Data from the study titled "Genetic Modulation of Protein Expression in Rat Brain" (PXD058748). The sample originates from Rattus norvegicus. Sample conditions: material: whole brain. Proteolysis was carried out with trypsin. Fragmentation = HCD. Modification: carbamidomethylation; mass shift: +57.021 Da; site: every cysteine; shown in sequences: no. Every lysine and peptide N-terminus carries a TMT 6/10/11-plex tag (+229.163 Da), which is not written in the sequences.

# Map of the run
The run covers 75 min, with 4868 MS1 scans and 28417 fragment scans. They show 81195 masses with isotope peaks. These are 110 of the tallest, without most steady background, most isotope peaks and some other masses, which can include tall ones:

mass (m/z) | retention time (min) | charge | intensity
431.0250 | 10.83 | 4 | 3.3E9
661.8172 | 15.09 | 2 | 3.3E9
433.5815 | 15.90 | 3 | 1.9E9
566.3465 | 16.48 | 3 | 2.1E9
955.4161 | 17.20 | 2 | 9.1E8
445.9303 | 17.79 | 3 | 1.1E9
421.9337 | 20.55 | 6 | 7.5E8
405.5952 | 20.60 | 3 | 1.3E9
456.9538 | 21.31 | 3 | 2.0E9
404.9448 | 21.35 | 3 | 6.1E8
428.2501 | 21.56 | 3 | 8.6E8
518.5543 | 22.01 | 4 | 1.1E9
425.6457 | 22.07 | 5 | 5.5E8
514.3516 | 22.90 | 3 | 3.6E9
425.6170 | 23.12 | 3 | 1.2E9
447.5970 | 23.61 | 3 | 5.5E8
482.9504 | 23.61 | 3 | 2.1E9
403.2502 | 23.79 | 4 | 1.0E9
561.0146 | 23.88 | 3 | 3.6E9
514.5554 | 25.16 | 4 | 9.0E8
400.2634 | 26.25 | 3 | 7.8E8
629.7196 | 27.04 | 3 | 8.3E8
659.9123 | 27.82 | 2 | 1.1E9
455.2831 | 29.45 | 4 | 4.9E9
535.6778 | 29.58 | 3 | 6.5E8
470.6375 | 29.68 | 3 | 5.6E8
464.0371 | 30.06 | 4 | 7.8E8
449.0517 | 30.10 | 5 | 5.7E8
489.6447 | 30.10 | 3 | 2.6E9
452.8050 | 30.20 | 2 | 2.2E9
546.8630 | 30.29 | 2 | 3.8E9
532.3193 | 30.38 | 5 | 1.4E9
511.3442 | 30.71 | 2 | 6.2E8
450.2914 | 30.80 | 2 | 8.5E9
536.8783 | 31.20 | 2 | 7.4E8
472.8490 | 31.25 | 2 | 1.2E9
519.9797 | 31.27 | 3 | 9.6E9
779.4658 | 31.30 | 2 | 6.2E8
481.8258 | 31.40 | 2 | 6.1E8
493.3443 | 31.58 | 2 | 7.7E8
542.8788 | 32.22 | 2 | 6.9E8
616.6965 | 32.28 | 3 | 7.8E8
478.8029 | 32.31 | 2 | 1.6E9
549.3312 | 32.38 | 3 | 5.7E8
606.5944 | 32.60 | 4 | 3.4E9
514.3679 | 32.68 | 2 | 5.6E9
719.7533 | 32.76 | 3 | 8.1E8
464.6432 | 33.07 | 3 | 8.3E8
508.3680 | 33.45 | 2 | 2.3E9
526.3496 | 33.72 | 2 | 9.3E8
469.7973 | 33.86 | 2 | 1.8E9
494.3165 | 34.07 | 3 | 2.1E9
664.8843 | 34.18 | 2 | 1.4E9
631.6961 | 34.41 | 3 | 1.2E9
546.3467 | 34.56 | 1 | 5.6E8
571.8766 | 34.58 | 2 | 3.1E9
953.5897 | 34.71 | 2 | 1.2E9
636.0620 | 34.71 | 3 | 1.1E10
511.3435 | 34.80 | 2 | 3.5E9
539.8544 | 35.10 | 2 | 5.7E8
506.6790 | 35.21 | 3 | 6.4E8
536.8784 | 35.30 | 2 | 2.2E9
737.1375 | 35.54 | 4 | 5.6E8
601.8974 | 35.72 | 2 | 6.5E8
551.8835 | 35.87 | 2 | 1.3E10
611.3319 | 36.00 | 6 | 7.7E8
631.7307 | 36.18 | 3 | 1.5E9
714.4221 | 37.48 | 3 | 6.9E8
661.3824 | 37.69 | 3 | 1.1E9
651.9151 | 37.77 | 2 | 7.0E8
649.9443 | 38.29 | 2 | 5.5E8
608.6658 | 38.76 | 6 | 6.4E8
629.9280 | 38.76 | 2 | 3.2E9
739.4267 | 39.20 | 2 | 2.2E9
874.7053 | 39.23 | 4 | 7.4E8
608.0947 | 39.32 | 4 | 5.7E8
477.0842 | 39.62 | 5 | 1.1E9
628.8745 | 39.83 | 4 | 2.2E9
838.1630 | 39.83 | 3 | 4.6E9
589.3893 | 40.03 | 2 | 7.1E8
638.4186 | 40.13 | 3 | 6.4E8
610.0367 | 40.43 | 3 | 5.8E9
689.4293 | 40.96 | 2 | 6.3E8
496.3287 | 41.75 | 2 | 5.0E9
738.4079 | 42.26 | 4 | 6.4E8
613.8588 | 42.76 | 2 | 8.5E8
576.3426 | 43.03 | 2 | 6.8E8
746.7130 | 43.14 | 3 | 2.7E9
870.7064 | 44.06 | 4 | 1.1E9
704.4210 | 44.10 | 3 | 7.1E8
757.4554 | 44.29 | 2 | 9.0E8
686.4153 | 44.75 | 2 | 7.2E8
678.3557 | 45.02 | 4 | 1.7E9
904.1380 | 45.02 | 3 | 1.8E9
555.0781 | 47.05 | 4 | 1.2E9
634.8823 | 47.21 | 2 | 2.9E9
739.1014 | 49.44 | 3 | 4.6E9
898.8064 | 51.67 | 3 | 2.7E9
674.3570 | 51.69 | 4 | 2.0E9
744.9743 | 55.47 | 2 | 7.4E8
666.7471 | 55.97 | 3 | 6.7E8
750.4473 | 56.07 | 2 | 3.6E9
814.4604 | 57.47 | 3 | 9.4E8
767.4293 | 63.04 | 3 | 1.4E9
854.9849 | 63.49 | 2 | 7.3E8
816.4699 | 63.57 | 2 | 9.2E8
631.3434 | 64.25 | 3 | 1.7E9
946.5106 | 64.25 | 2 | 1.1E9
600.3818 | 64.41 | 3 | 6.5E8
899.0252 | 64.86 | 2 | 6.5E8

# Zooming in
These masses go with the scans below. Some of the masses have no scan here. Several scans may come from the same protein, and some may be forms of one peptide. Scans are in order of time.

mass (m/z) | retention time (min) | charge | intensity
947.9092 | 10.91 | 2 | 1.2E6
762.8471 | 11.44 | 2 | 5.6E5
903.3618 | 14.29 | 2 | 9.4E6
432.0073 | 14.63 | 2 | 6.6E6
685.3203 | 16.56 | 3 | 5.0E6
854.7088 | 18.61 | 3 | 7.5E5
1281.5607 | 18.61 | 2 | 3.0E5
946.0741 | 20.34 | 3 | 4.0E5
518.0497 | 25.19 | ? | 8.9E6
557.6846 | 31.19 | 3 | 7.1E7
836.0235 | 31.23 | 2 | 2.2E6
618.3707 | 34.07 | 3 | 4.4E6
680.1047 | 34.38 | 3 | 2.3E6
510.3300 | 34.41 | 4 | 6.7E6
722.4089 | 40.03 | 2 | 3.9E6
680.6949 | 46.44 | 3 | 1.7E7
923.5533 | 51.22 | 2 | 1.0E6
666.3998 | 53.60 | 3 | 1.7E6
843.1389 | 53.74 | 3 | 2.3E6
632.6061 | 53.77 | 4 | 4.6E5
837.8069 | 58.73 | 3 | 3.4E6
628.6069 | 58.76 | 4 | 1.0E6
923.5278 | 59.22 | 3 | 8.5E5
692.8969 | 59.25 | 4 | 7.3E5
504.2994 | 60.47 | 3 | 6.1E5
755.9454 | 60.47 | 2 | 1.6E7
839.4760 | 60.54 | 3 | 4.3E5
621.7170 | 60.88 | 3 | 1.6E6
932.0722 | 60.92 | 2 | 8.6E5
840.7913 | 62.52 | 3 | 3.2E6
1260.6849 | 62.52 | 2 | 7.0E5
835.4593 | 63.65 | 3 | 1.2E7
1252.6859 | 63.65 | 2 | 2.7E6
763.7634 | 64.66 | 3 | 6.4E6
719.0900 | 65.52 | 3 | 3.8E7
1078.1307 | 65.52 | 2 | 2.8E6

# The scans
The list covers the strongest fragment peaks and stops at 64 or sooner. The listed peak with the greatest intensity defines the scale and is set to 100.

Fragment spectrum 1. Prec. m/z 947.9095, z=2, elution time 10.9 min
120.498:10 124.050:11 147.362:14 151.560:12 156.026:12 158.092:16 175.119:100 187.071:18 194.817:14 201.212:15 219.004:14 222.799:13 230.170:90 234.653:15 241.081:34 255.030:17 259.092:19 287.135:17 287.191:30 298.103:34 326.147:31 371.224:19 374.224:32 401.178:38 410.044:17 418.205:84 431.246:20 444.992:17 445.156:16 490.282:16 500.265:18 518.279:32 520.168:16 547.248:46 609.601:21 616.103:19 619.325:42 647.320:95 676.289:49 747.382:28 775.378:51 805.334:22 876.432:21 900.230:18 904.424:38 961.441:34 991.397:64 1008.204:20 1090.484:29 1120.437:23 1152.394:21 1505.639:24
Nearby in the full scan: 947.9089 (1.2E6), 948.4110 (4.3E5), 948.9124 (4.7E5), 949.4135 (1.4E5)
Likeliest peptide: GSGSEQEGEEEEGGER
Reliability: confident, 99%
Peak labels: {"y1-NH3": 158.09, "y1": 175.12, "internal EG": 187.07, "intact tag": 230.17, "internal EE-H2O": 241.08, "internal EE": 259.09, "y2-NH3": 287.14, "b1": 287.19, "b2": 374.22, "y4-NH3": 401.18, "y4": 418.21, "b3": 431.25, "internal EGEE": 445.16, "a4": 490.28, "b4-H2O": 500.27, "b4": 518.28, "y5": 547.25, "a5": 619.33, "b5": 647.32, "y6": 676.29, "a6": 747.38, "b6": 775.38, "y7": 805.33, "a7": 876.43, "b7": 904.42, "b8": 961.44, "y9": 991.40, "b9": 1090.48, "y10": 1120.44}

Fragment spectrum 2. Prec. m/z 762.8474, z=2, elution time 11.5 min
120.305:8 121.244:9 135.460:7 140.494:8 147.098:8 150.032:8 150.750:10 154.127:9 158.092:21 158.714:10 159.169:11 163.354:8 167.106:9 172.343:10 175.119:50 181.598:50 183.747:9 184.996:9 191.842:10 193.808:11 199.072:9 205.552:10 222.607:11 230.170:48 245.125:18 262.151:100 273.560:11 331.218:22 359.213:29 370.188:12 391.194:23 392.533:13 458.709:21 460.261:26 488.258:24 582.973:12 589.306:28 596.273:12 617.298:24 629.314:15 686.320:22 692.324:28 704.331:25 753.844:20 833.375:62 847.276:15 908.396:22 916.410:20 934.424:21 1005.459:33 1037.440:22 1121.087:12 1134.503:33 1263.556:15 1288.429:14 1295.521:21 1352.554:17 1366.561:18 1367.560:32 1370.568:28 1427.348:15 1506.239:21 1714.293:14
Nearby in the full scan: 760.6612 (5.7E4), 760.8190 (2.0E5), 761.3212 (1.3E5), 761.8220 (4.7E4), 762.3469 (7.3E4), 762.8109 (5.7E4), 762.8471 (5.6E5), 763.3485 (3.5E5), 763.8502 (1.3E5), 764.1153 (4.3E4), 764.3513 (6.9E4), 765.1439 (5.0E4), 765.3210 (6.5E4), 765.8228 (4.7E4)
Likeliest peptide: EEESETAEESR
Reliability: confident, 99%
Peak labels: {"y1-NH3": 158.09, "y1": 175.12, "intact tag": 230.17, "y2-NH3": 245.13, "y2": 262.15, "a1": 331.22, "b1": 359.21, "y3": 391.19, "a2": 460.26, "b2": 488.26, "a3": 589.31, "b3": 617.30, "b4-H2O": 686.32, "y6": 692.32, "b4": 704.33, "p-H2O^2": 753.84, "b5": 833.38, "y8": 908.40, "b6-H2O": 916.41, "b6": 934.42, "b7": 1005.46, "y9": 1037.44, "b8": 1134.50, "b9": 1263.56}

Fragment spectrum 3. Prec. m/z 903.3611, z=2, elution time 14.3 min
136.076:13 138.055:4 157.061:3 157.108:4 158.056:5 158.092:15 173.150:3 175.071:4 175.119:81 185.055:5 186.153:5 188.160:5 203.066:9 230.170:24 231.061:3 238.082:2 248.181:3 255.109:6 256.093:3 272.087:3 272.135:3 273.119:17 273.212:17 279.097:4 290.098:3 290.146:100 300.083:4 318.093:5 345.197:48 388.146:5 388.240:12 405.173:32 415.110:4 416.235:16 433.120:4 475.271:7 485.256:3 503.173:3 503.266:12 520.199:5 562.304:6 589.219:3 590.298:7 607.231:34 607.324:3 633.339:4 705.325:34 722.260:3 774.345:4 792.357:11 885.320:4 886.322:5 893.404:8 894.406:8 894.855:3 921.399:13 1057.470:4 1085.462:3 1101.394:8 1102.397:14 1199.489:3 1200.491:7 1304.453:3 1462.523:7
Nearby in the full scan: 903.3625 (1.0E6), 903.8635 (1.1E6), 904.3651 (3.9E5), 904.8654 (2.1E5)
Likeliest peptide: DASSDSEYDSDDDR
Reliability: confident, 99%
Peak labels: {"immonium Y": 136.08, "internal SS-H2O": 157.06, "y1-H2O": 157.11, "y1-NH3": 158.09, "internal SS": 175.07, "y1": 175.12, "internal SD-H2O": 185.06, "internal SD": 203.07, "intact tag": 230.17, "internal DD": 231.06, "internal SSD-H2O": 272.09, "y2-H2O": 272.14, "y2-NH3": 273.12, "internal YD": 279.10, "internal SSD": 290.10, "y2": 290.15, "internal DSD-H2O": 300.08, "internal DSD": 318.09, "b1": 345.20, "y3-NH3": 388.15, "a2": 388.24, "y3": 405.17, "b2": 416.24, "internal DSDD": 433.12, "a3": 475.27, "b3-H2O": 485.26, "y4-NH3": 503.17, "b3": 503.27, "y4": 520.20, "a4": 562.30, "y5-H2O": 589.22, "b4": 590.30, "y5": 607.23, "b5": 705.33, "y6": 722.26, "b6-H2O": 774.35, "b6": 792.36, "y7": 885.32, "y7 iso1": 886.32, "a7": 893.40, "a7 iso1": 894.41, "p-NH3^2": 894.86, "b7": 921.40, "y9": 1101.39, "b9": 1199.49}

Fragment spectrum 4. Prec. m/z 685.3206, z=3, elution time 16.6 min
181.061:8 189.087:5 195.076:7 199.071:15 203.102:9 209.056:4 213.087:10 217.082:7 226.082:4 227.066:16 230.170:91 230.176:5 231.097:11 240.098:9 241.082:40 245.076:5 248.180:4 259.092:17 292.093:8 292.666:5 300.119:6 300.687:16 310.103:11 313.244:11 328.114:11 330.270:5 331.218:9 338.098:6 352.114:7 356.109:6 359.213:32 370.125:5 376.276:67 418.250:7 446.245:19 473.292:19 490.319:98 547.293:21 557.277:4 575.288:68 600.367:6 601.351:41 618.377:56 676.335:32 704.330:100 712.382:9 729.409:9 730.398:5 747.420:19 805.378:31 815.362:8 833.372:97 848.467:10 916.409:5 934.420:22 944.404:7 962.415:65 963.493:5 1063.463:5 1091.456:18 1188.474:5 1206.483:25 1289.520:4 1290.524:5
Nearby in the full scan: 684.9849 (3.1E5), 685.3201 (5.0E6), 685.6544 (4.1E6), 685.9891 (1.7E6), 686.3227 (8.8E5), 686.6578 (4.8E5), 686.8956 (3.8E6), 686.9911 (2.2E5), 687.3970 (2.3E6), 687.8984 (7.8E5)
Likeliest peptide: ESEEEEEDTEQNK
Reliability: confident, 99%
Peak labels: {"internal SE-CO": 189.09, "internal SE-H2O": 199.07, "internal TE-CO": 203.10, "internal TE-H2O": 213.09, "internal SE": 217.08, "internal ED-H2O": 227.07, "intact tag": 230.17, "internal TE": 231.10, "internal EE-H2O": 241.08, "internal ED": 245.08, "internal EE": 259.09, "a1": 331.22, "b1": 359.21, "y1": 376.28, "a2": 418.25, "b2": 446.25, "y2-NH3": 473.29, "y2": 490.32, "a3": 547.29, "b3-H2O": 557.28, "b3": 575.29, "y3-H2O": 600.37, "y3-NH3": 601.35, "y3": 618.38, "a4": 676.34, "b4": 704.33, "y4-H2O": 729.41, "y4-NH3": 730.40, "y4": 747.42, "a5": 805.38, "b5-H2O": 815.36, "b5": 833.37, "y5": 848.47, "a6": 934.42, "b6-H2O": 944.40, "b6": 962.42, "y6": 963.49, "a7": 1063.46, "b7": 1091.46, "b8-H2O": 1188.47, "b8": 1206.48, "b9-H2O": 1289.52, "b9-H2O iso1": 1290.52}

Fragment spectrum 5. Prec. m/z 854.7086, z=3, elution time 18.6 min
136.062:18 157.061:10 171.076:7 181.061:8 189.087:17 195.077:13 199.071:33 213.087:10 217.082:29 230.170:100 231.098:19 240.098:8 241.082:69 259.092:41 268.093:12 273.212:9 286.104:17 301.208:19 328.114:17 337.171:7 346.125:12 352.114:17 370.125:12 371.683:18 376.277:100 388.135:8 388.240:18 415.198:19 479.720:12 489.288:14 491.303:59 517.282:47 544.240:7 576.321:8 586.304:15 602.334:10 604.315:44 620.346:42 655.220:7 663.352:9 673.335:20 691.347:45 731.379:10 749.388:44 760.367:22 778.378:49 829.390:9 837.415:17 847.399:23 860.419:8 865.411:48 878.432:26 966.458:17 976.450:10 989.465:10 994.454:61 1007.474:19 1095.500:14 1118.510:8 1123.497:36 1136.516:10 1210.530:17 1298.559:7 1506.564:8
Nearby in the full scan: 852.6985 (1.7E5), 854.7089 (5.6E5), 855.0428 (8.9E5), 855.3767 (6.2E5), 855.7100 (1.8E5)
Likeliest peptide: ASESSSSEESSEEEEEEDK
Reliability: confident, 99%
Peak labels: {"internal SE-CO": 189.09, "internal SE-H2O": 199.07, "internal SE": 217.08, "intact tag": 230.17, "internal EE-CO": 231.10, "internal EE-H2O": 241.08, "internal EE": 259.09, "a1": 273.21, "b1": 301.21, "internal SEE-H2O": 328.11, "internal SEE": 346.13, "internal EEE-H2O": 370.13, "y1": 376.28, "internal EEE": 388.14, "b2": 388.24, "a3": 489.29, "y2": 491.30, "b3": 517.28, "a4": 576.32, "b4-H2O": 586.30, "y3-H2O": 602.33, "b4": 604.32, "y3": 620.35, "a5": 663.35, "b5-H2O": 673.34, "b5": 691.35, "y4-H2O": 731.38, "y4": 749.39, "b6-H2O": 760.37, "b6": 778.38, "a7": 837.42, "b7-H2O": 847.40, "y5-H2O": 860.42, "b7": 865.41, "y5": 878.43, "a8": 966.46, "b8-H2O": 976.45, "y6-H2O": 989.47, "b8": 994.45, "y6": 1007.47, "a9": 1095.50, "y7-H2O": 1118.51, "b9": 1123.50, "y7": 1136.52, "b10": 1210.53}

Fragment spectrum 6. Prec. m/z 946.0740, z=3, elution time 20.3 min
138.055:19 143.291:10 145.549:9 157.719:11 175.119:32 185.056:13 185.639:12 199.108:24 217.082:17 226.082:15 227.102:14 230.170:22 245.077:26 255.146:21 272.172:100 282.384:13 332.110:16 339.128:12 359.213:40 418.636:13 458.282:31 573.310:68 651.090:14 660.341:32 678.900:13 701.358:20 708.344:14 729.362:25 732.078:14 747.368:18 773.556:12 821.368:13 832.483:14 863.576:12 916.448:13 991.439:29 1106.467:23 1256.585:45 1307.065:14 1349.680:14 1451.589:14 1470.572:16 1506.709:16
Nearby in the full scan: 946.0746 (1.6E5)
Likeliest peptide: EVDSSEDDTDEEPENSQATQEPR
Reliability: confident, 99%
Peak labels: {"y1": 175.12, "internal EP-CO": 199.11, "internal SE": 217.08, "internal EP": 227.10, "intact tag": 230.17, "internal ED": 245.08, "y2-NH3": 255.15, "y2": 272.17, "internal SED": 332.11, "b1": 359.21, "b2": 458.28, "b3": 573.31, "b4": 660.34, "y6": 701.36, "b5-H2O": 729.36, "b5": 747.37, "y8": 916.45, "b7": 991.44, "b8": 1106.47, "y11": 1256.59, "b11": 1451.59}

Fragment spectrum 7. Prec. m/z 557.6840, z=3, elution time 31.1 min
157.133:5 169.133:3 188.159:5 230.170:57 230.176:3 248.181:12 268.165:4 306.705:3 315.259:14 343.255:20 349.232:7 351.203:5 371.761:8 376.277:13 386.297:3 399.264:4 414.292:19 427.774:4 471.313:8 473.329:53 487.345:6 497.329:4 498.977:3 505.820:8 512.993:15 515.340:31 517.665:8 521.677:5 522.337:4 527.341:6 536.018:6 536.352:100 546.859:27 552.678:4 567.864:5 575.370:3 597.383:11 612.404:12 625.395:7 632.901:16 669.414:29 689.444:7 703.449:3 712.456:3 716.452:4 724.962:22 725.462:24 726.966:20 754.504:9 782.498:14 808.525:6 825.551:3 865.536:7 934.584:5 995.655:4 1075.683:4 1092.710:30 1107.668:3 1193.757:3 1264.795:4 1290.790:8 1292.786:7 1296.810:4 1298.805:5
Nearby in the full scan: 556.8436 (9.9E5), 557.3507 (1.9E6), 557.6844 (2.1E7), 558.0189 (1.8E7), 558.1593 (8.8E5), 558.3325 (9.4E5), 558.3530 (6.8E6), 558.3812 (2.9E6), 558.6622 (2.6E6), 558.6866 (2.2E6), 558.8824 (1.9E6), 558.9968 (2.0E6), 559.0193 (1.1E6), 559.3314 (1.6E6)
Likeliest peptide: LATPGLM[Oxidation]IRPK
Reliability: confident, 99%
Peak labels: {"intact tag": 230.17, "internal PGL": 268.17, "y3-NH3^2": 306.71, "a1": 315.26, "b1": 343.26, "y4^2": 371.76, "y1": 376.28, "a2": 386.30, "b2": 414.29, "y2": 473.33, "a3": 487.35, "b3-H2O": 497.33, "b3": 515.34, "p-CH4SO^3": 536.35, "b5": 669.41, "a6": 754.50, "b6": 782.50, "y5-CH4SO": 825.55, "b7-CH4SO": 865.54, "y7-CH4SO": 995.66, "y8-CH4SO": 1092.71, "y9-CH4SO": 1193.76, "y10-CH4SO": 1264.80}

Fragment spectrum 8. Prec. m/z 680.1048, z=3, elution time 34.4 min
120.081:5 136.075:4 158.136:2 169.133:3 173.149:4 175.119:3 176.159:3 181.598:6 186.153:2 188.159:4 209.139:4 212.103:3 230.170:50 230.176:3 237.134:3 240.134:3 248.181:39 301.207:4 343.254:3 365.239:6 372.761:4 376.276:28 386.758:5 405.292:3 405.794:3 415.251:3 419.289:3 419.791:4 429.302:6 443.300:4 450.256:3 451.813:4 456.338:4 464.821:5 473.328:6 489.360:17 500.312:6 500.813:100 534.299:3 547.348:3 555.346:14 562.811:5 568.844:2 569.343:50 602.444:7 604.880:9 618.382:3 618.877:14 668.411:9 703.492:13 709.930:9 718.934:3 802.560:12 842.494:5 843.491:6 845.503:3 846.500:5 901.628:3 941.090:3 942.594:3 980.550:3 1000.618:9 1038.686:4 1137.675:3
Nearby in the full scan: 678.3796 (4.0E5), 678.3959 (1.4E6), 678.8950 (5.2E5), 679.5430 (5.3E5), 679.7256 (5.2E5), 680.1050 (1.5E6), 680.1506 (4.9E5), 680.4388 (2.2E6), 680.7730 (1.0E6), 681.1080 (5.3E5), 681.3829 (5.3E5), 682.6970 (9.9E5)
Likeliest peptide: ANKLDHVVTIIK
Reliability: confident, 99%
Peak labels: {"internal HV-CO": 209.14, "intact tag": 230.17, "internal HV": 237.13, "b1": 301.21, "y1": 376.28, "b3^2": 386.76, "b2": 415.25, "b4^2": 443.30, "y2": 489.36, "b5^2": 500.81, "y8-NH3^2": 568.84, "b6^2": 569.34, "y3": 602.44, "b7^2": 618.88, "b8^2": 668.41, "y4": 703.49, "b9-H2O^2": 709.93, "b9^2": 718.93, "y5": 802.56, "y6": 901.63, "b5": 1000.62, "y7": 1038.69, "b6": 1137.68}

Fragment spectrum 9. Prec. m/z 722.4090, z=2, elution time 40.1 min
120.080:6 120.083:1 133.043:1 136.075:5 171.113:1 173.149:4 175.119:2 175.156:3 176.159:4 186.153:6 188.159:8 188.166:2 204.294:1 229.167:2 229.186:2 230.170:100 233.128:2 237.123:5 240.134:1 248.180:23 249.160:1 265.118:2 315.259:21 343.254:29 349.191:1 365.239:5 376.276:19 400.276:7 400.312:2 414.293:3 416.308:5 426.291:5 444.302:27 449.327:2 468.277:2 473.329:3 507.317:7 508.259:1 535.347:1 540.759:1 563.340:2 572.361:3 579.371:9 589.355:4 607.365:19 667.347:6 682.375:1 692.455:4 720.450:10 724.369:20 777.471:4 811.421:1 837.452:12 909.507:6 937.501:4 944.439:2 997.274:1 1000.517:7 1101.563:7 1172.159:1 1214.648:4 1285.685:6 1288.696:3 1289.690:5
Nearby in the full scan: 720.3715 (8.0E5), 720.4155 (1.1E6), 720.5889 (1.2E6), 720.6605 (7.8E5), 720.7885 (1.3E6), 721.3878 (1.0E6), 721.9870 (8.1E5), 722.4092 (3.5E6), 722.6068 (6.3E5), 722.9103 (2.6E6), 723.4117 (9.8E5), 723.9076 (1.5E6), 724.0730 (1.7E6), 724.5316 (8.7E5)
Likeliest peptide: LTYLGCMK
Reliability: confident, 99%
Peak labels: {"immonium C(cam)": 133.04, "immonium Y": 136.08, "internal LG": 171.11, "intact tag": 230.17, "internal TY-CO": 237.12, "internal TY": 265.12, "a1": 315.26, "b1": 343.25, "y1": 376.28, "a2": 416.31, "b2-H2O": 426.29, "b2": 444.30, "y2": 507.32, "a3": 579.37, "b3-H2O": 589.36, "b3": 607.37, "y3": 667.35, "a4": 692.46, "b4": 720.45, "y4": 724.37, "b5": 777.47, "y5": 837.45, "a6": 909.51, "b6": 937.50, "y6": 1000.52, "y7": 1101.56}

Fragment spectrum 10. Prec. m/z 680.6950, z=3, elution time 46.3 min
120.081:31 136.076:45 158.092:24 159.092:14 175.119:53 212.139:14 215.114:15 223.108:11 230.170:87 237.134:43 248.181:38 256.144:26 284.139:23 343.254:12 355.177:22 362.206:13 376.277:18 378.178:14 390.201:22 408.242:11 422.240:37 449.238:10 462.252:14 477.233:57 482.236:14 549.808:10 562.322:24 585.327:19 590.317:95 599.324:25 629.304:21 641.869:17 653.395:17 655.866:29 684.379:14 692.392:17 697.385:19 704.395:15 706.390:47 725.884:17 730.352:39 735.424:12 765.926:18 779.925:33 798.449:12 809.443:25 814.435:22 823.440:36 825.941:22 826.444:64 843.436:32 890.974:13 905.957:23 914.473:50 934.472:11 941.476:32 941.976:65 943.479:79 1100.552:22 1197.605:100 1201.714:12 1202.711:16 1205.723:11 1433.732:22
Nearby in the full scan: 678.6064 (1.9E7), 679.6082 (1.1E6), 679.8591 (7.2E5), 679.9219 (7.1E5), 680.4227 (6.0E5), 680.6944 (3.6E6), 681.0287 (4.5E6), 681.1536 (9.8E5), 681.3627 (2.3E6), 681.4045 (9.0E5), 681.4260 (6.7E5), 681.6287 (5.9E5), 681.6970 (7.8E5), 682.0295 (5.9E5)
Likeliest peptide: CSLPRPWALTFSYGR
Reliability: confident, 99%
Peak labels: {"immonium F": 120.08, "immonium Y": 136.08, "y1-NH3": 158.09, "immonium W": 159.09, "y1": 175.12, "y2-NH3": 215.11, "intact tag": 230.17, "internal PW-CO": 256.14, "internal PW": 284.14, "internal PWA": 355.18, "a1": 362.21, "y3-NH3": 378.18, "b1": 390.20, "b5^2": 422.24, "a2": 449.24, "b6-NH3^2": 462.25, "b2": 477.23, "y4": 482.24, "a3": 562.32, "b3": 590.32, "b8^2": 599.32, "y5": 629.30, "b9^2": 655.87, "b10-H2O^2": 697.39, "b10^2": 706.39, "y12^2": 725.88, "y6": 730.35, "b11^2": 779.93, "b12-H2O^2": 814.44, "b12^2": 823.44, "y14^2": 825.94, "b5-NH3": 826.44, "y7": 843.44, "y8": 914.47, "y9": 1100.55, "y10": 1197.61, "y12-NH3": 1433.73}

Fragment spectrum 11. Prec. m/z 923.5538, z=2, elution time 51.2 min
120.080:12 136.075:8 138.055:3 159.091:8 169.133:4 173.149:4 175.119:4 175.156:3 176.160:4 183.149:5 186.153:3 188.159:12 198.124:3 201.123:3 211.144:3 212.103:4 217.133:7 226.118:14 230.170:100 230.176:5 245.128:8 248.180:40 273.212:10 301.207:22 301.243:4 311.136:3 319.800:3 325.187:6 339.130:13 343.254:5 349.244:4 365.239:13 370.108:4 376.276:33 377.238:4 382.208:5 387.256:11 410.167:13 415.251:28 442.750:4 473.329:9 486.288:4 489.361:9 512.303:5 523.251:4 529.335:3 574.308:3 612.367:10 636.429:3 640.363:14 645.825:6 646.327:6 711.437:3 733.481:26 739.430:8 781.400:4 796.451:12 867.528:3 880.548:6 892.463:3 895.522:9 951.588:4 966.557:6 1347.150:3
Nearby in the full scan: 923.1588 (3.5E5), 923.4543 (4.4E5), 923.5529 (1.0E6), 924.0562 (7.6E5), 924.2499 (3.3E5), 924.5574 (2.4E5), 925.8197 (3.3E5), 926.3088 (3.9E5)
Likeliest peptide: ANPQVGVAFPFIK
Reliability: confident, 99%
Peak labels: {"immonium F": 120.08, "intact tag": 230.17, "a1": 273.21, "b1": 301.21, "internal PQV": 325.19, "y1": 376.28, "internal PQVG": 382.21, "a2": 387.26, "b2": 415.25, "y2": 489.36, "b3": 512.30, "a4": 612.37, "y3": 636.43, "b4": 640.36, "a5": 711.44, "y4": 733.48, "b5": 739.43, "b6": 796.45, "a7": 867.53, "y5": 880.55, "b7": 895.52, "y6": 951.59, "b8": 966.56}

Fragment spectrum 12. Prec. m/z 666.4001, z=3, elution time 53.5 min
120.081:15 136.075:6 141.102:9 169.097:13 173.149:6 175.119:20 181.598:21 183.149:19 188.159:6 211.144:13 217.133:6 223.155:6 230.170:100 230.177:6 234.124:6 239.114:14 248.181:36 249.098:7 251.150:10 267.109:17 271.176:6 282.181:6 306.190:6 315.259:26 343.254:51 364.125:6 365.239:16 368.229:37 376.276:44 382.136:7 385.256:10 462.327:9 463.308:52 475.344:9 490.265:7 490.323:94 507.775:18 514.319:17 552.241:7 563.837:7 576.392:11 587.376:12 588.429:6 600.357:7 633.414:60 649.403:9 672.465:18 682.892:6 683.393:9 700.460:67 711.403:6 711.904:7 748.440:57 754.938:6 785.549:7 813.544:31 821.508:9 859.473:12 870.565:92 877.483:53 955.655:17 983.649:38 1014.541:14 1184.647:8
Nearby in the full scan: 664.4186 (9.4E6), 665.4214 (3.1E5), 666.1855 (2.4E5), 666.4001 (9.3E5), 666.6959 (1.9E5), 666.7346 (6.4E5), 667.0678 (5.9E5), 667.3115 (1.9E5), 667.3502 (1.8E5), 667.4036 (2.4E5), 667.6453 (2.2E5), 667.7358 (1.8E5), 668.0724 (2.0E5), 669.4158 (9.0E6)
Likeliest peptide: IFPLLGLHEDGLSK
Reliability: confident, 99%
Peak labels: {"immonium F": 120.08, "internal PL-CO": 183.15, "internal PL": 211.14, "y2-H2O^2": 223.16, "intact tag": 230.17, "internal HE-CO": 239.11, "internal HE-H2O": 249.10, "internal LH": 251.15, "internal HE": 267.11, "a1": 315.26, "b1": 343.25, "internal HED-H2O": 364.13, "y1": 376.28, "internal HED": 382.14, "a2": 462.33, "y2": 463.31, "b2": 490.32, "y7^2": 507.78, "y3": 576.39, "b3": 587.38, "y4": 633.41, "a4": 672.47, "b10^2": 682.89, "b10^2 iso1": 683.39, "b4": 700.46, "b11^2": 711.40, "b11^2 iso1": 711.90, "y5": 748.44, "a5": 785.55, "b5": 813.54, "y6-H2O": 859.47, "b6": 870.57, "y6": 877.48, "a7": 955.66, "b7": 983.65, "y7": 1014.54, "y9": 1184.65}

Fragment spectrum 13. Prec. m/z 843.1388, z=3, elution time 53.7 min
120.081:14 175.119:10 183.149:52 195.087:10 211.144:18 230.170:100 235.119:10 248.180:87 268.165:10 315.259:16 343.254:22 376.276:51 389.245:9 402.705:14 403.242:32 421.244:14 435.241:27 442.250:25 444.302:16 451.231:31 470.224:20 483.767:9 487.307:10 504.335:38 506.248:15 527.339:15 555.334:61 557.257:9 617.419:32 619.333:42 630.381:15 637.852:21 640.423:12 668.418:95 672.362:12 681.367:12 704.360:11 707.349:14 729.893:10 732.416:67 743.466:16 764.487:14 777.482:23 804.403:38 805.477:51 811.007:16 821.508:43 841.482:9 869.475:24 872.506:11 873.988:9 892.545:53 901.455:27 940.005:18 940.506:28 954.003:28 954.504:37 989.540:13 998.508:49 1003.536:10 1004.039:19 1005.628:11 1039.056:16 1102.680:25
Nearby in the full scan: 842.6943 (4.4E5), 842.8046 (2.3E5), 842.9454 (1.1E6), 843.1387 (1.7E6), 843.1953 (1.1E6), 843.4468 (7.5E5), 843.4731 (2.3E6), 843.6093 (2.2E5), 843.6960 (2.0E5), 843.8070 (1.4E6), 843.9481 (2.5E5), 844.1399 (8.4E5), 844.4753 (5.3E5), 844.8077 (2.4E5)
Likeliest peptide: M[Oxidation]ELLHPLGSDSPIAGFLQK
Reliability: confident, 99%
Peak labels: {"immonium F": 120.08, "intact tag": 230.17, "internal PLG": 268.17, "y1": 376.28, "b5^2": 435.24, "b2-CH4SO": 442.25, "internal PLGSD": 470.22, "b6^2": 483.77, "y2-NH3": 487.31, "y2": 504.34, "b2": 506.25, "b3-CH4SO": 555.33, "internal PLGSDS": 557.26, "y3": 617.42, "b3": 619.33, "b4-CH4SO": 668.42, "b11-H2O^2": 704.36, "b4": 732.42, "y4": 764.49, "b5-CH4SO": 805.48, "y5": 821.51, "a5": 841.48, "b5": 869.48, "y6": 892.55, "b17-H2O^2": 1003.54, "b17-H2O^2 iso1": 1004.04, "y7": 1005.63, "y8": 1102.68}

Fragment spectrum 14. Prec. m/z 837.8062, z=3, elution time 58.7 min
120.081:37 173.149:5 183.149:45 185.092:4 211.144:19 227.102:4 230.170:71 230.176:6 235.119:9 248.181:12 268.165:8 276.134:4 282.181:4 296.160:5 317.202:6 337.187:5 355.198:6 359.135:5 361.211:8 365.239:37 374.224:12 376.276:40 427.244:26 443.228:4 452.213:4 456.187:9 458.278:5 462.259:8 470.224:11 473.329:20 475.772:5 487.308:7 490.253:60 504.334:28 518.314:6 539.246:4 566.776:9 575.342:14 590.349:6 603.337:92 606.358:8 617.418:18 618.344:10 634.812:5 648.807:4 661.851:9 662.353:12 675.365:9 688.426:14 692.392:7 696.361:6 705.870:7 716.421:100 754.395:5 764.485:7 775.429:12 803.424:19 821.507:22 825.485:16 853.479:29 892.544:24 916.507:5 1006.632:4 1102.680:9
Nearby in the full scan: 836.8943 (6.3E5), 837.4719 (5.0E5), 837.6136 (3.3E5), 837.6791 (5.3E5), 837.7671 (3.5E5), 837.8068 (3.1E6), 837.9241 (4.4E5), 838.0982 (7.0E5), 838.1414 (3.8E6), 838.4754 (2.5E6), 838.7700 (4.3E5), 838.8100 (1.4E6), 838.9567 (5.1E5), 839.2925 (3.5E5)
Against scan 13, the neutral mass is about 16.00 Da lighter. Shared peaks include that scan's y1, y2, y3, y4, y5, y6 and y8. Shifted by that mass, divided by the ion's charge: that scan's b2 to 490.25, b3 to 603.34, b4 to 716.42, b5 to 853.48, b5^2 to 427.24.
Likeliest peptide: MELLHPLGSDSPIAGFLQK
Reliability: confident, 99%
Peak labels: {"immonium F": 120.08, "internal PL-CO": 183.15, "internal SP": 185.09, "internal PL": 211.14, "intact tag": 230.17, "internal HP": 235.12, "internal PLG": 268.17, "internal AGF": 276.13, "internal PIA": 282.18, "internal PLGS": 355.20, "b1": 361.21, "y1": 376.28, "b5^2": 427.24, "a2": 462.26, "internal PLGSD": 470.22, "b6^2": 475.77, "y2-NH3": 487.31, "b2": 490.25, "y2": 504.33, "a3": 575.34, "b3": 603.34, "y3": 617.42, "b10^2": 661.85, "b10^2 iso1": 662.35, "a4": 688.43, "b11-H2O^2": 696.36, "b4": 716.42, "y4": 764.49, "y5": 821.51, "a5": 825.49, "b5": 853.48, "y6": 892.54, "y8": 1102.68}

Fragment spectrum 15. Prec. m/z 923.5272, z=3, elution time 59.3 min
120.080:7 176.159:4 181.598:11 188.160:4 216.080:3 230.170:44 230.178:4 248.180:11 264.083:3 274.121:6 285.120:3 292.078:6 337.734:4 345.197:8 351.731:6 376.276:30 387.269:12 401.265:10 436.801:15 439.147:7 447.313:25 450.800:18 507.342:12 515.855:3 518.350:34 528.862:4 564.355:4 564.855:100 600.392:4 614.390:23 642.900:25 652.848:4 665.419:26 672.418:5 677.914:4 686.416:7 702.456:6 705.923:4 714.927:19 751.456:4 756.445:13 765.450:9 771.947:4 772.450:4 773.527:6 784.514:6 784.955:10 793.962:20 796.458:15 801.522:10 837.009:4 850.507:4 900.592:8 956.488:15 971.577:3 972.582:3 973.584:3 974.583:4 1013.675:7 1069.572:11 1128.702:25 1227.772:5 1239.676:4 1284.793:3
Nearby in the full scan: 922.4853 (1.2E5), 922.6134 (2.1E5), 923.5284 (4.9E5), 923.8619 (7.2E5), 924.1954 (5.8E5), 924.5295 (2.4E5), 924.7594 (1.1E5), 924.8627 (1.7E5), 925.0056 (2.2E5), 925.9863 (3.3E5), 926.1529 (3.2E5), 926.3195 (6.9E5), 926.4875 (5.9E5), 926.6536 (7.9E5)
Likeliest peptide: DKVVLDVGSGTGILCMFAAK
Reliability: confident, 99%
Peak labels: {"immonium F": 120.08, "intact tag": 230.17, "internal CM-CO": 264.08, "internal LC": 274.12, "internal CM": 292.08, "b1": 345.20, "b2^2": 351.73, "y1": 376.28, "b3^2": 401.27, "internal CMF": 439.15, "y2": 447.31, "b4^2": 450.80, "b5^2": 507.34, "y3": 518.35, "b6^2": 564.86, "b7^2": 614.39, "b8^2": 642.90, "y4": 665.42, "b9^2": 686.42, "b2": 702.46, "b10-H2O^2": 705.92, "b10^2": 714.93, "b11-H2O^2": 756.45, "b11^2": 765.45, "a3": 773.53, "b12-H2O^2": 784.96, "b12^2": 793.96, "y5": 796.46, "b3": 801.52, "b13^2": 850.51, "b4": 900.59, "y6": 956.49, "b5": 1013.68, "y7": 1069.57, "b6": 1128.70, "b7": 1227.77, "y9": 1239.68, "b8": 1284.79}

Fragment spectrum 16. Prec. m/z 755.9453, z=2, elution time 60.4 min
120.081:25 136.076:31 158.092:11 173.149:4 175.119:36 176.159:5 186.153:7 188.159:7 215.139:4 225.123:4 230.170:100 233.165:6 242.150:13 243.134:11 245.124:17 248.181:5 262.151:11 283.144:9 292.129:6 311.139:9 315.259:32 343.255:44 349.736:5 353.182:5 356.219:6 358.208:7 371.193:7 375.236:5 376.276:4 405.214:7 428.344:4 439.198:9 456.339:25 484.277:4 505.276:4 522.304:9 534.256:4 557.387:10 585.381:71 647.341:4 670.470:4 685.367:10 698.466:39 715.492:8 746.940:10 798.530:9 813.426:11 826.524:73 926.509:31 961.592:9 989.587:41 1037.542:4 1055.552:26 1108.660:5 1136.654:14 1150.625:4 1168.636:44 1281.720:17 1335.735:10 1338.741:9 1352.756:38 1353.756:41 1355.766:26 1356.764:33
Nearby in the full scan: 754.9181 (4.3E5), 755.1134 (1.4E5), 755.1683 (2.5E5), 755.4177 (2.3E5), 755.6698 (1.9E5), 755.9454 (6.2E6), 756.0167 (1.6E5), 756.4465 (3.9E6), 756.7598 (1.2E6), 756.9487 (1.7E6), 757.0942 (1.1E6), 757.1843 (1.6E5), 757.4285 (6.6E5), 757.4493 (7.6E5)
Likeliest peptide: LLELQYFISR
Reliability: confident, 99%
Peak labels: {"immonium F": 120.08, "immonium Y": 136.08, "y1-NH3": 158.09, "y1": 175.12, "internal LE-CO": 215.14, "internal LE-H2O": 225.12, "intact tag": 230.17, "internal LQ": 242.15, "internal LE": 243.13, "y2-NH3": 245.12, "y2": 262.15, "internal YF-CO": 283.14, "internal QY": 292.13, "internal YF": 311.14, "a1": 315.26, "b1": 343.26, "internal ELQ-H2O": 353.18, "internal LEL": 356.22, "y3-NH3": 358.21, "internal ELQ": 371.19, "y3": 375.24, "internal LQY": 405.21, "a2": 428.34, "internal QYF": 439.20, "b2": 456.34, "internal LELQ": 484.28, "y4-NH3": 505.28, "y4": 522.30, "internal ELQY": 534.26, "a3": 557.39, "b3": 585.38, "a4": 670.47, "y5": 685.37, "b4": 698.47, "p-H2O^2": 746.94, "a5": 798.53, "y6": 813.43, "b5": 826.52, "y7": 926.51, "a6": 961.59, "b6": 989.59, "y8-H2O": 1037.54, "y8": 1055.55, "a7": 1108.66, "b7": 1136.65, "y9-H2O": 1150.63, "y9": 1168.64}

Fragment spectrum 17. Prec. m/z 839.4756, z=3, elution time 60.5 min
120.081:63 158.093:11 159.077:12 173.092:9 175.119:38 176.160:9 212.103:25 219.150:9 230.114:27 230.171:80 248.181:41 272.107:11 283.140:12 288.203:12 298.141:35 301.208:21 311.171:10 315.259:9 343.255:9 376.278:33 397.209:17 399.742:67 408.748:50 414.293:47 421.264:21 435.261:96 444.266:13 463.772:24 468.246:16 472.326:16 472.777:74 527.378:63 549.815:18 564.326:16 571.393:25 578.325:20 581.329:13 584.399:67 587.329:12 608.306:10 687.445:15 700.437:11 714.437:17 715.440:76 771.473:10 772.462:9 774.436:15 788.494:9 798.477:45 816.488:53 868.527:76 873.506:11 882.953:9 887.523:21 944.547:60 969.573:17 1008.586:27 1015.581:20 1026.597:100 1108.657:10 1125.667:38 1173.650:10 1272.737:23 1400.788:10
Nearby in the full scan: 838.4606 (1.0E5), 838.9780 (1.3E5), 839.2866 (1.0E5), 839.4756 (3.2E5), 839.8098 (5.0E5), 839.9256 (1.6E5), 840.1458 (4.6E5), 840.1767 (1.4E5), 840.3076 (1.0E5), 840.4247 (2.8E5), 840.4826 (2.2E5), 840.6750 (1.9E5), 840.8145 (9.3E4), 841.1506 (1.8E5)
Likeliest peptide: ALIGMTAGATGAFVGTPAEVALIR
Reliability: confident, 99%
Peak labels: {"immonium F": 120.08, "y1-NH3": 158.09, "internal TG": 159.08, "internal TA": 173.09, "y1": 175.12, "internal TAG-H2O": 212.10, "internal TAG": 230.11, "intact tag": 230.17, "y2": 288.20, "internal PAE": 298.14, "b1": 301.21, "internal PAEV": 397.21, "b2": 414.29, "internal PAEVA": 468.25, "y4": 472.33, "b3": 527.38, "y5": 571.39, "internal PAEVAL": 581.33, "b4": 584.40, "a5": 687.45, "y6": 700.44, "b5": 715.44, "y7": 771.47, "a6": 788.49, "b6-H2O": 798.48, "b6": 816.49, "y8": 868.53, "b7": 887.52, "b8": 944.55, "y9": 969.57, "y10-H2O": 1008.59, "b9": 1015.58, "y10": 1026.60, "y11": 1125.67, "b11": 1173.65, "y12": 1272.74, "y14": 1400.79}

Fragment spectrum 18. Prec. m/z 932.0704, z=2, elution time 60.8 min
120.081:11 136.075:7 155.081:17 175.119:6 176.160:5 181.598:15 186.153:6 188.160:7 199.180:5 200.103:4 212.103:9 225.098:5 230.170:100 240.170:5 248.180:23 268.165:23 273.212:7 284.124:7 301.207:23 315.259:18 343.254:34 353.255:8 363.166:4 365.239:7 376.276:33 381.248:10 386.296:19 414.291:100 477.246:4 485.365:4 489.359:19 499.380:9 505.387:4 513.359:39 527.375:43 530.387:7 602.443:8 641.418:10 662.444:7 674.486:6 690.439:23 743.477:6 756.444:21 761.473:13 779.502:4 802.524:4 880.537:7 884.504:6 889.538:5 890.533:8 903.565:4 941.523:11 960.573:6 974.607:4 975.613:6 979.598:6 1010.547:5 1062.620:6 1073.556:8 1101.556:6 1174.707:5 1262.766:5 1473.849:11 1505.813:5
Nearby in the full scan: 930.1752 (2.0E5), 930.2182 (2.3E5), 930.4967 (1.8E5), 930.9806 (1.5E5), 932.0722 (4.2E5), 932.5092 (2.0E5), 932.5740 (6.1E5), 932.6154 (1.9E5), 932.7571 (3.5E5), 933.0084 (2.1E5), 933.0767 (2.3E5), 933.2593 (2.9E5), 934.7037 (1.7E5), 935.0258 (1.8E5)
Likeliest peptide: LALYAQATEALLK
Reliability: confident, 99%
Peak labels: {"immonium Y": 136.08, "internal AQ": 200.10, "intact tag": 230.17, "a1": 315.26, "b1": 343.25, "internal YAQ": 363.17, "y1": 376.28, "a2": 386.30, "b2": 414.29, "y2": 489.36, "a3": 499.38, "b3": 527.38, "y3": 602.44, "a4": 662.44, "b4": 690.44, "b5": 761.47, "y5": 802.52, "b6": 889.54, "y6": 903.57, "b7": 960.57, "y7": 974.61}

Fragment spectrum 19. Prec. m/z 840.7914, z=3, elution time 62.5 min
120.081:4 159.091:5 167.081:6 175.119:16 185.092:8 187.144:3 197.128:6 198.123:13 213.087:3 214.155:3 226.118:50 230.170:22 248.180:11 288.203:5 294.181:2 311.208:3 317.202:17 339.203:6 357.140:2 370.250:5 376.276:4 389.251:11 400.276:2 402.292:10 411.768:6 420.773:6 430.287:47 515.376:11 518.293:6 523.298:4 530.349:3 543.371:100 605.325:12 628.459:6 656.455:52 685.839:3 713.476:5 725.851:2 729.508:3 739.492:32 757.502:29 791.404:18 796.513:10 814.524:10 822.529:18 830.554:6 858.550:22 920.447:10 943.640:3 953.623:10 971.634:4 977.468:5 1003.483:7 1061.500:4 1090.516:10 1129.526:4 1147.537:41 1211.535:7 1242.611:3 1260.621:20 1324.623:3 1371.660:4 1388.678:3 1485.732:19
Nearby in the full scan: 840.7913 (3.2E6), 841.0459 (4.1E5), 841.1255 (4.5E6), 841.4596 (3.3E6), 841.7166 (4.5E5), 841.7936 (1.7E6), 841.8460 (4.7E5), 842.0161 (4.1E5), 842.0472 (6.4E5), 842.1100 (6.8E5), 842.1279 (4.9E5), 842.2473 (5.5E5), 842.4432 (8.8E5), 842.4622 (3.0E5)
Likeliest peptide: SLLLTTIPQIGSM[Oxidation]EWSETLR
Reliability: confident, 99%
Peak labels: {"immonium W": 159.09, "y1": 175.12, "internal PQ-CO": 198.12, "internal PQ": 226.12, "intact tag": 230.17, "y2": 288.20, "b1": 317.20, "internal IPQ": 339.20, "y3": 389.25, "a2": 402.29, "b2": 430.29, "a3": 515.38, "y4": 518.29, "b3": 543.37, "y5": 605.33, "a4": 628.46, "b4": 656.46, "a5": 729.51, "b5-H2O": 739.49, "b5": 757.50, "y6": 791.40, "a6": 830.55, "b6": 858.55, "y7": 920.45, "a7": 943.64, "b7-H2O": 953.62, "b7": 971.63, "y8-CH4SO": 1003.48, "y9-CH4SO": 1090.52, "y10-CH4SO": 1147.54, "y10": 1211.54, "y11-CH4SO": 1260.62, "y11": 1324.62, "y12-CH4SO": 1388.68, "y13-CH4SO": 1485.73}

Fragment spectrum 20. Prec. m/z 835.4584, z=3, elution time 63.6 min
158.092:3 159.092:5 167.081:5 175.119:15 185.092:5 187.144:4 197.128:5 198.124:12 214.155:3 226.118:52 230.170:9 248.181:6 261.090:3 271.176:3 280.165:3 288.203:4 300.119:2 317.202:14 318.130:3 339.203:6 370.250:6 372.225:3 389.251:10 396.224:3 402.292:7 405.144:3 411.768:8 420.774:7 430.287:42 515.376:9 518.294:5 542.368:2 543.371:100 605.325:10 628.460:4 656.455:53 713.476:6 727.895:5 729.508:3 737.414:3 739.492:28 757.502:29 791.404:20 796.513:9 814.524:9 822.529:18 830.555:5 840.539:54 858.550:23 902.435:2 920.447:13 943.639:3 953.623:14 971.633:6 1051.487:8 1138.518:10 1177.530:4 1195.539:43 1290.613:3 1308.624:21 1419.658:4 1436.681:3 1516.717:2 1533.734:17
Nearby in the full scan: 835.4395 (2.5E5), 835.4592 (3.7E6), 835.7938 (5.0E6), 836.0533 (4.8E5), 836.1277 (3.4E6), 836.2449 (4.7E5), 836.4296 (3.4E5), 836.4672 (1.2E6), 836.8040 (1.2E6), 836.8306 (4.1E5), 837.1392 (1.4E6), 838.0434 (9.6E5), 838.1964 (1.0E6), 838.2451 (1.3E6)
Against scan 19, the neutral mass is about 16.00 Da lighter. Recurring here: scan 19's b7, y1, y2, y3, y4, y5, y6 and y7. Shifted by that mass: that scan's y10 to 1195.54, y11 to 1308.62.
Likeliest peptide: SLLLTTIPQIGSMEWSETLR
Reliability: confident, 99%
Peak labels: {"y1-NH3": 158.09, "immonium W": 159.09, "y1": 175.12, "internal PQ-CO": 198.12, "internal PQ": 226.12, "intact tag": 230.17, "internal ME": 261.09, "y2-NH3": 271.18, "y2": 288.20, "internal SET-H2O": 300.12, "b1": 317.20, "internal SET": 318.13, "internal IPQ": 339.20, "y3-NH3": 372.23, "y3": 389.25, "internal PQIG": 396.22, "a2": 402.29, "internal GSME": 405.14, "b2": 430.29, "a3": 515.38, "y4": 518.29, "b3": 543.37, "y5": 605.33, "a4": 628.46, "b4": 656.46, "a5": 729.51, "b5-H2O": 739.49, "b5": 757.50, "y6": 791.40, "a6": 830.56, "b6-H2O": 840.54, "b6": 858.55, "y7-H2O": 902.44, "y7": 920.45, "a7": 943.64, "b7-H2O": 953.62, "b7": 971.63, "y8": 1051.49, "y9": 1138.52, "y10-H2O": 1177.53, "y10": 1195.54, "y11-H2O": 1290.61, "y11": 1308.62, "y12-NH3": 1419.66, "y12": 1436.68, "y13-NH3": 1516.72, "y13": 1533.73}

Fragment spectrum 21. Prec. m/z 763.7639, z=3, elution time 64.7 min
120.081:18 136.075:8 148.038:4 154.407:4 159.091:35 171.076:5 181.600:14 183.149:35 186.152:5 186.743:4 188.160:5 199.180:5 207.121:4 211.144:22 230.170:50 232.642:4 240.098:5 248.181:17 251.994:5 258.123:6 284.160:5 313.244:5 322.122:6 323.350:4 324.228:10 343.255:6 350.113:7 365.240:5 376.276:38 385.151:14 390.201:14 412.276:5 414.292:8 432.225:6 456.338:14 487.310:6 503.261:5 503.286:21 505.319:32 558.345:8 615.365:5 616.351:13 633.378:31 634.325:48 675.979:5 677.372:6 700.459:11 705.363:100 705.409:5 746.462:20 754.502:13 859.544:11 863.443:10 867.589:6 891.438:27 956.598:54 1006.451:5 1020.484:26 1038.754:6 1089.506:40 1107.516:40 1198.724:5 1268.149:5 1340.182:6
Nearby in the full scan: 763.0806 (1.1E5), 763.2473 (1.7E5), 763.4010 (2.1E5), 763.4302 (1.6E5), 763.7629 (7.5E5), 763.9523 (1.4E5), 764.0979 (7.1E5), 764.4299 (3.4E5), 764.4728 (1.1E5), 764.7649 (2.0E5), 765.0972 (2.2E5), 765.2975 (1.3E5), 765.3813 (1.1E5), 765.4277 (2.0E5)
Likeliest peptide: CLMAWESIIPLLQEK
Reliability: confident, 99%
Peak labels: {"immonium W": 159.09, "internal IP-CO": 183.15, "internal IP": 211.14, "intact tag": 230.17, "internal AW": 258.12, "internal IIP": 324.23, "y1": 376.28, "b1": 390.20, "y2-H2O": 487.31, "b2": 503.29, "y2": 505.32, "y3-H2O": 615.37, "y3-NH3": 616.35, "y3": 633.38, "b3": 634.33, "a4": 677.37, "b4": 705.36, "y4": 746.46, "y5": 859.54, "a5": 863.44, "b5": 891.44, "y6": 956.60, "b6": 1020.48, "b7-H2O": 1089.51, "b7": 1107.52}

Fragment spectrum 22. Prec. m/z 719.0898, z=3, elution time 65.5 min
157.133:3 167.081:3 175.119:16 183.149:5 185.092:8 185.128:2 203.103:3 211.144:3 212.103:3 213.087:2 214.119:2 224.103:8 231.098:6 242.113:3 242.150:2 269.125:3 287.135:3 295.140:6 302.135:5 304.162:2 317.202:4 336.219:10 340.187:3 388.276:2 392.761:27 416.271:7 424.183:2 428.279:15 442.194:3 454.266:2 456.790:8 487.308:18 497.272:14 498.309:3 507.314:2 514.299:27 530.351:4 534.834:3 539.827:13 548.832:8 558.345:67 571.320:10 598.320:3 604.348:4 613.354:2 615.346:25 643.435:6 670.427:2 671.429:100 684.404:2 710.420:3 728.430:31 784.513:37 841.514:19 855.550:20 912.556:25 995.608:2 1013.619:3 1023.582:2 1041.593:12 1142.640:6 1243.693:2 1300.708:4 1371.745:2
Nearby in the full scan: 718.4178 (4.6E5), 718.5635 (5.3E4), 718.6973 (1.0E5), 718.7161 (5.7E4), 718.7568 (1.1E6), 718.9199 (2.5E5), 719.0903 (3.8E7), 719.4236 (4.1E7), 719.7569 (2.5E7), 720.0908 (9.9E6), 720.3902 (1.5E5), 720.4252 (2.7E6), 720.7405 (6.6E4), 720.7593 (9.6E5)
Likeliest peptide: SVAALLAGTTEAILTPLER
Reliability: confident, 99%
Peak labels: {"internal AL-CO": 157.13, "y1": 175.12, "internal PL-CO": 183.15, "internal TT-H2O": 185.09, "internal AL": 185.13, "internal TT": 203.10, "internal PL": 211.14, "internal TE-H2O": 213.09, "internal TE": 231.10, "internal VAA": 242.15, "y2-NH3": 287.14, "internal TEA": 302.14, "y2": 304.16, "b1": 317.20, "internal PLE": 340.19, "a2": 388.28, "b2": 416.27, "b3": 487.31, "y4-NH3": 497.27, "y4": 514.30, "a4": 530.35, "b4": 558.35, "y5-NH3": 598.32, "y5": 615.35, "a5": 643.44, "b5": 671.43, "y6-H2O": 710.42, "y6": 728.43, "b6": 784.51, "y7": 841.51, "b7": 855.55, "b9-H2O": 995.61, "b9": 1013.62, "y9-H2O": 1023.58, "y9": 1041.59, "y10": 1142.64, "y12": 1300.71, "y13": 1371.75}

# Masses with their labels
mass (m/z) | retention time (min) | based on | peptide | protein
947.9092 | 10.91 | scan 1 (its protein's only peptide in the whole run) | GSGSEQEGEEEEGGER | Ctr9 (rests on one peptide)
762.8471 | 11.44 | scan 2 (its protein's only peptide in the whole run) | EEESETAEESR | Tmco4 (rests on one peptide)
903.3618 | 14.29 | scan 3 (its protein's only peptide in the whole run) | DASSDSEYDSDDDR | Eif5b (rests on one peptide)
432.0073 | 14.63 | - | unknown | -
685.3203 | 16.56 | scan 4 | ESEEEEEDTEQNK | Nolc1
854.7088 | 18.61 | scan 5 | ASESSSSEESSEEEEEEDK | Nolc1
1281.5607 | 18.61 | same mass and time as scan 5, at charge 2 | ASESSSSEESSEEEEEEDK | Nolc1
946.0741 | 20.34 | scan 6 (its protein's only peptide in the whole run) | EVDSSEDDTDEEPENSQATQEPR | Mast2 (rests on one peptide)
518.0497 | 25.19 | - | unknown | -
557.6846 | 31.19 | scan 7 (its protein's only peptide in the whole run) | LATPGLM[Oxidation]IRPK | Atp1b2 (rests on one peptide)
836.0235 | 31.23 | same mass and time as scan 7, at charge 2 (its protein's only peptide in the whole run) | LATPGLM[Oxidation]IRPK | Atp1b2 (rests on one peptide)
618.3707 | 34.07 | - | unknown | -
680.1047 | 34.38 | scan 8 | ANKLDHVVTIIK | Prmt1
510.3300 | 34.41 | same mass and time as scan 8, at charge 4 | ANKLDHVVTIIK | Prmt1
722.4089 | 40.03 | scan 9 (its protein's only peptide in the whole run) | LTYLGCMK | Rabgap1l (rests on one peptide)
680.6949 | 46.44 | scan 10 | CSLPRPWALTFSYGR | Aldoc
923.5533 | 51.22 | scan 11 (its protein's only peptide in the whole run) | ANPQVGVAFPFIK | Xrcc5 (rests on one peptide)
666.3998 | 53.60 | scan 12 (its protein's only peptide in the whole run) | IFPLLGLHEDGLSK | Cog4 (rests on one peptide)
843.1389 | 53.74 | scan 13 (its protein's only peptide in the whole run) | M[Oxidation]ELLHPLGSDSPIAGFLQK | Mcee (rests on one peptide)
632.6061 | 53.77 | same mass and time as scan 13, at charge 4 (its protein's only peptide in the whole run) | M[Oxidation]ELLHPLGSDSPIAGFLQK | Mcee (rests on one peptide)
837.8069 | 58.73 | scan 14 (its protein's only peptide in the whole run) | MELLHPLGSDSPIAGFLQK | Mcee (rests on one peptide)
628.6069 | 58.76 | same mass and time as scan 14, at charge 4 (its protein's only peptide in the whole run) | MELLHPLGSDSPIAGFLQK | Mcee (rests on one peptide)
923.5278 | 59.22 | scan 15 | DKVVLDVGSGTGILCMFAAK | Prmt1
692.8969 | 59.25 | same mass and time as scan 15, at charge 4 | DKVVLDVGSGTGILCMFAAK | Prmt1
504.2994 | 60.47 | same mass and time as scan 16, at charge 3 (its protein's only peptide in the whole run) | LLELQYFISR | Glg1 (rests on one peptide)
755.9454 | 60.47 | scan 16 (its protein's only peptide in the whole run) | LLELQYFISR | Glg1 (rests on one peptide)
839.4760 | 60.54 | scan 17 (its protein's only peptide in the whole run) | ALIGMTAGATGAFVGTPAEVALIR | Slc25a11 (rests on one peptide)
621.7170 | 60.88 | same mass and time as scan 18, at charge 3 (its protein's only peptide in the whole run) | LALYAQATEALLK | Ears2 (rests on one peptide)
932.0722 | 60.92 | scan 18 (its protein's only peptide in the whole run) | LALYAQATEALLK | Ears2 (rests on one peptide)
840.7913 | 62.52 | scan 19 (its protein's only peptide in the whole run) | SLLLTTIPQIGSM[Oxidation]EWSETLR | Mtap (rests on one peptide)
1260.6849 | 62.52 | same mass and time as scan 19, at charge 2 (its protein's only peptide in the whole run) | SLLLTTIPQIGSM[Oxidation]EWSETLR | Mtap (rests on one peptide)
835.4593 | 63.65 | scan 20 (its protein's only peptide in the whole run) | SLLLTTIPQIGSMEWSETLR | Mtap (rests on one peptide)
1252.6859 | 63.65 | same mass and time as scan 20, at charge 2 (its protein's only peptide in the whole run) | SLLLTTIPQIGSMEWSETLR | Mtap (rests on one peptide)
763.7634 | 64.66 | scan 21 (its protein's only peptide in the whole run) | CLMAWESIIPLLQEK | Snx30 (rests on one peptide)
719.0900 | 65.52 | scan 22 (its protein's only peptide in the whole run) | SVAALLAGTTEAILTPLER | Slc25a51 (rests on one peptide)
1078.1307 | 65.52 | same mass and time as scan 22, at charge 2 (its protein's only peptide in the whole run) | SVAALLAGTTEAILTPLER | Slc25a51 (rests on one peptide)

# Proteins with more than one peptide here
- Scans 4 and 5: 2 peptides of Nucleolar and coiled-body phosphoprotein 1 (Nolc1, P41777). These scans cover residues 125-143 and 566-578 of its 704 residues.
- Scans 8 and 15: 2 peptides of Protein arginine N-methyltransferase 1 (Prmt1, Q63009). These scans cover residues 71-90 and 114-125 of its 353 residues.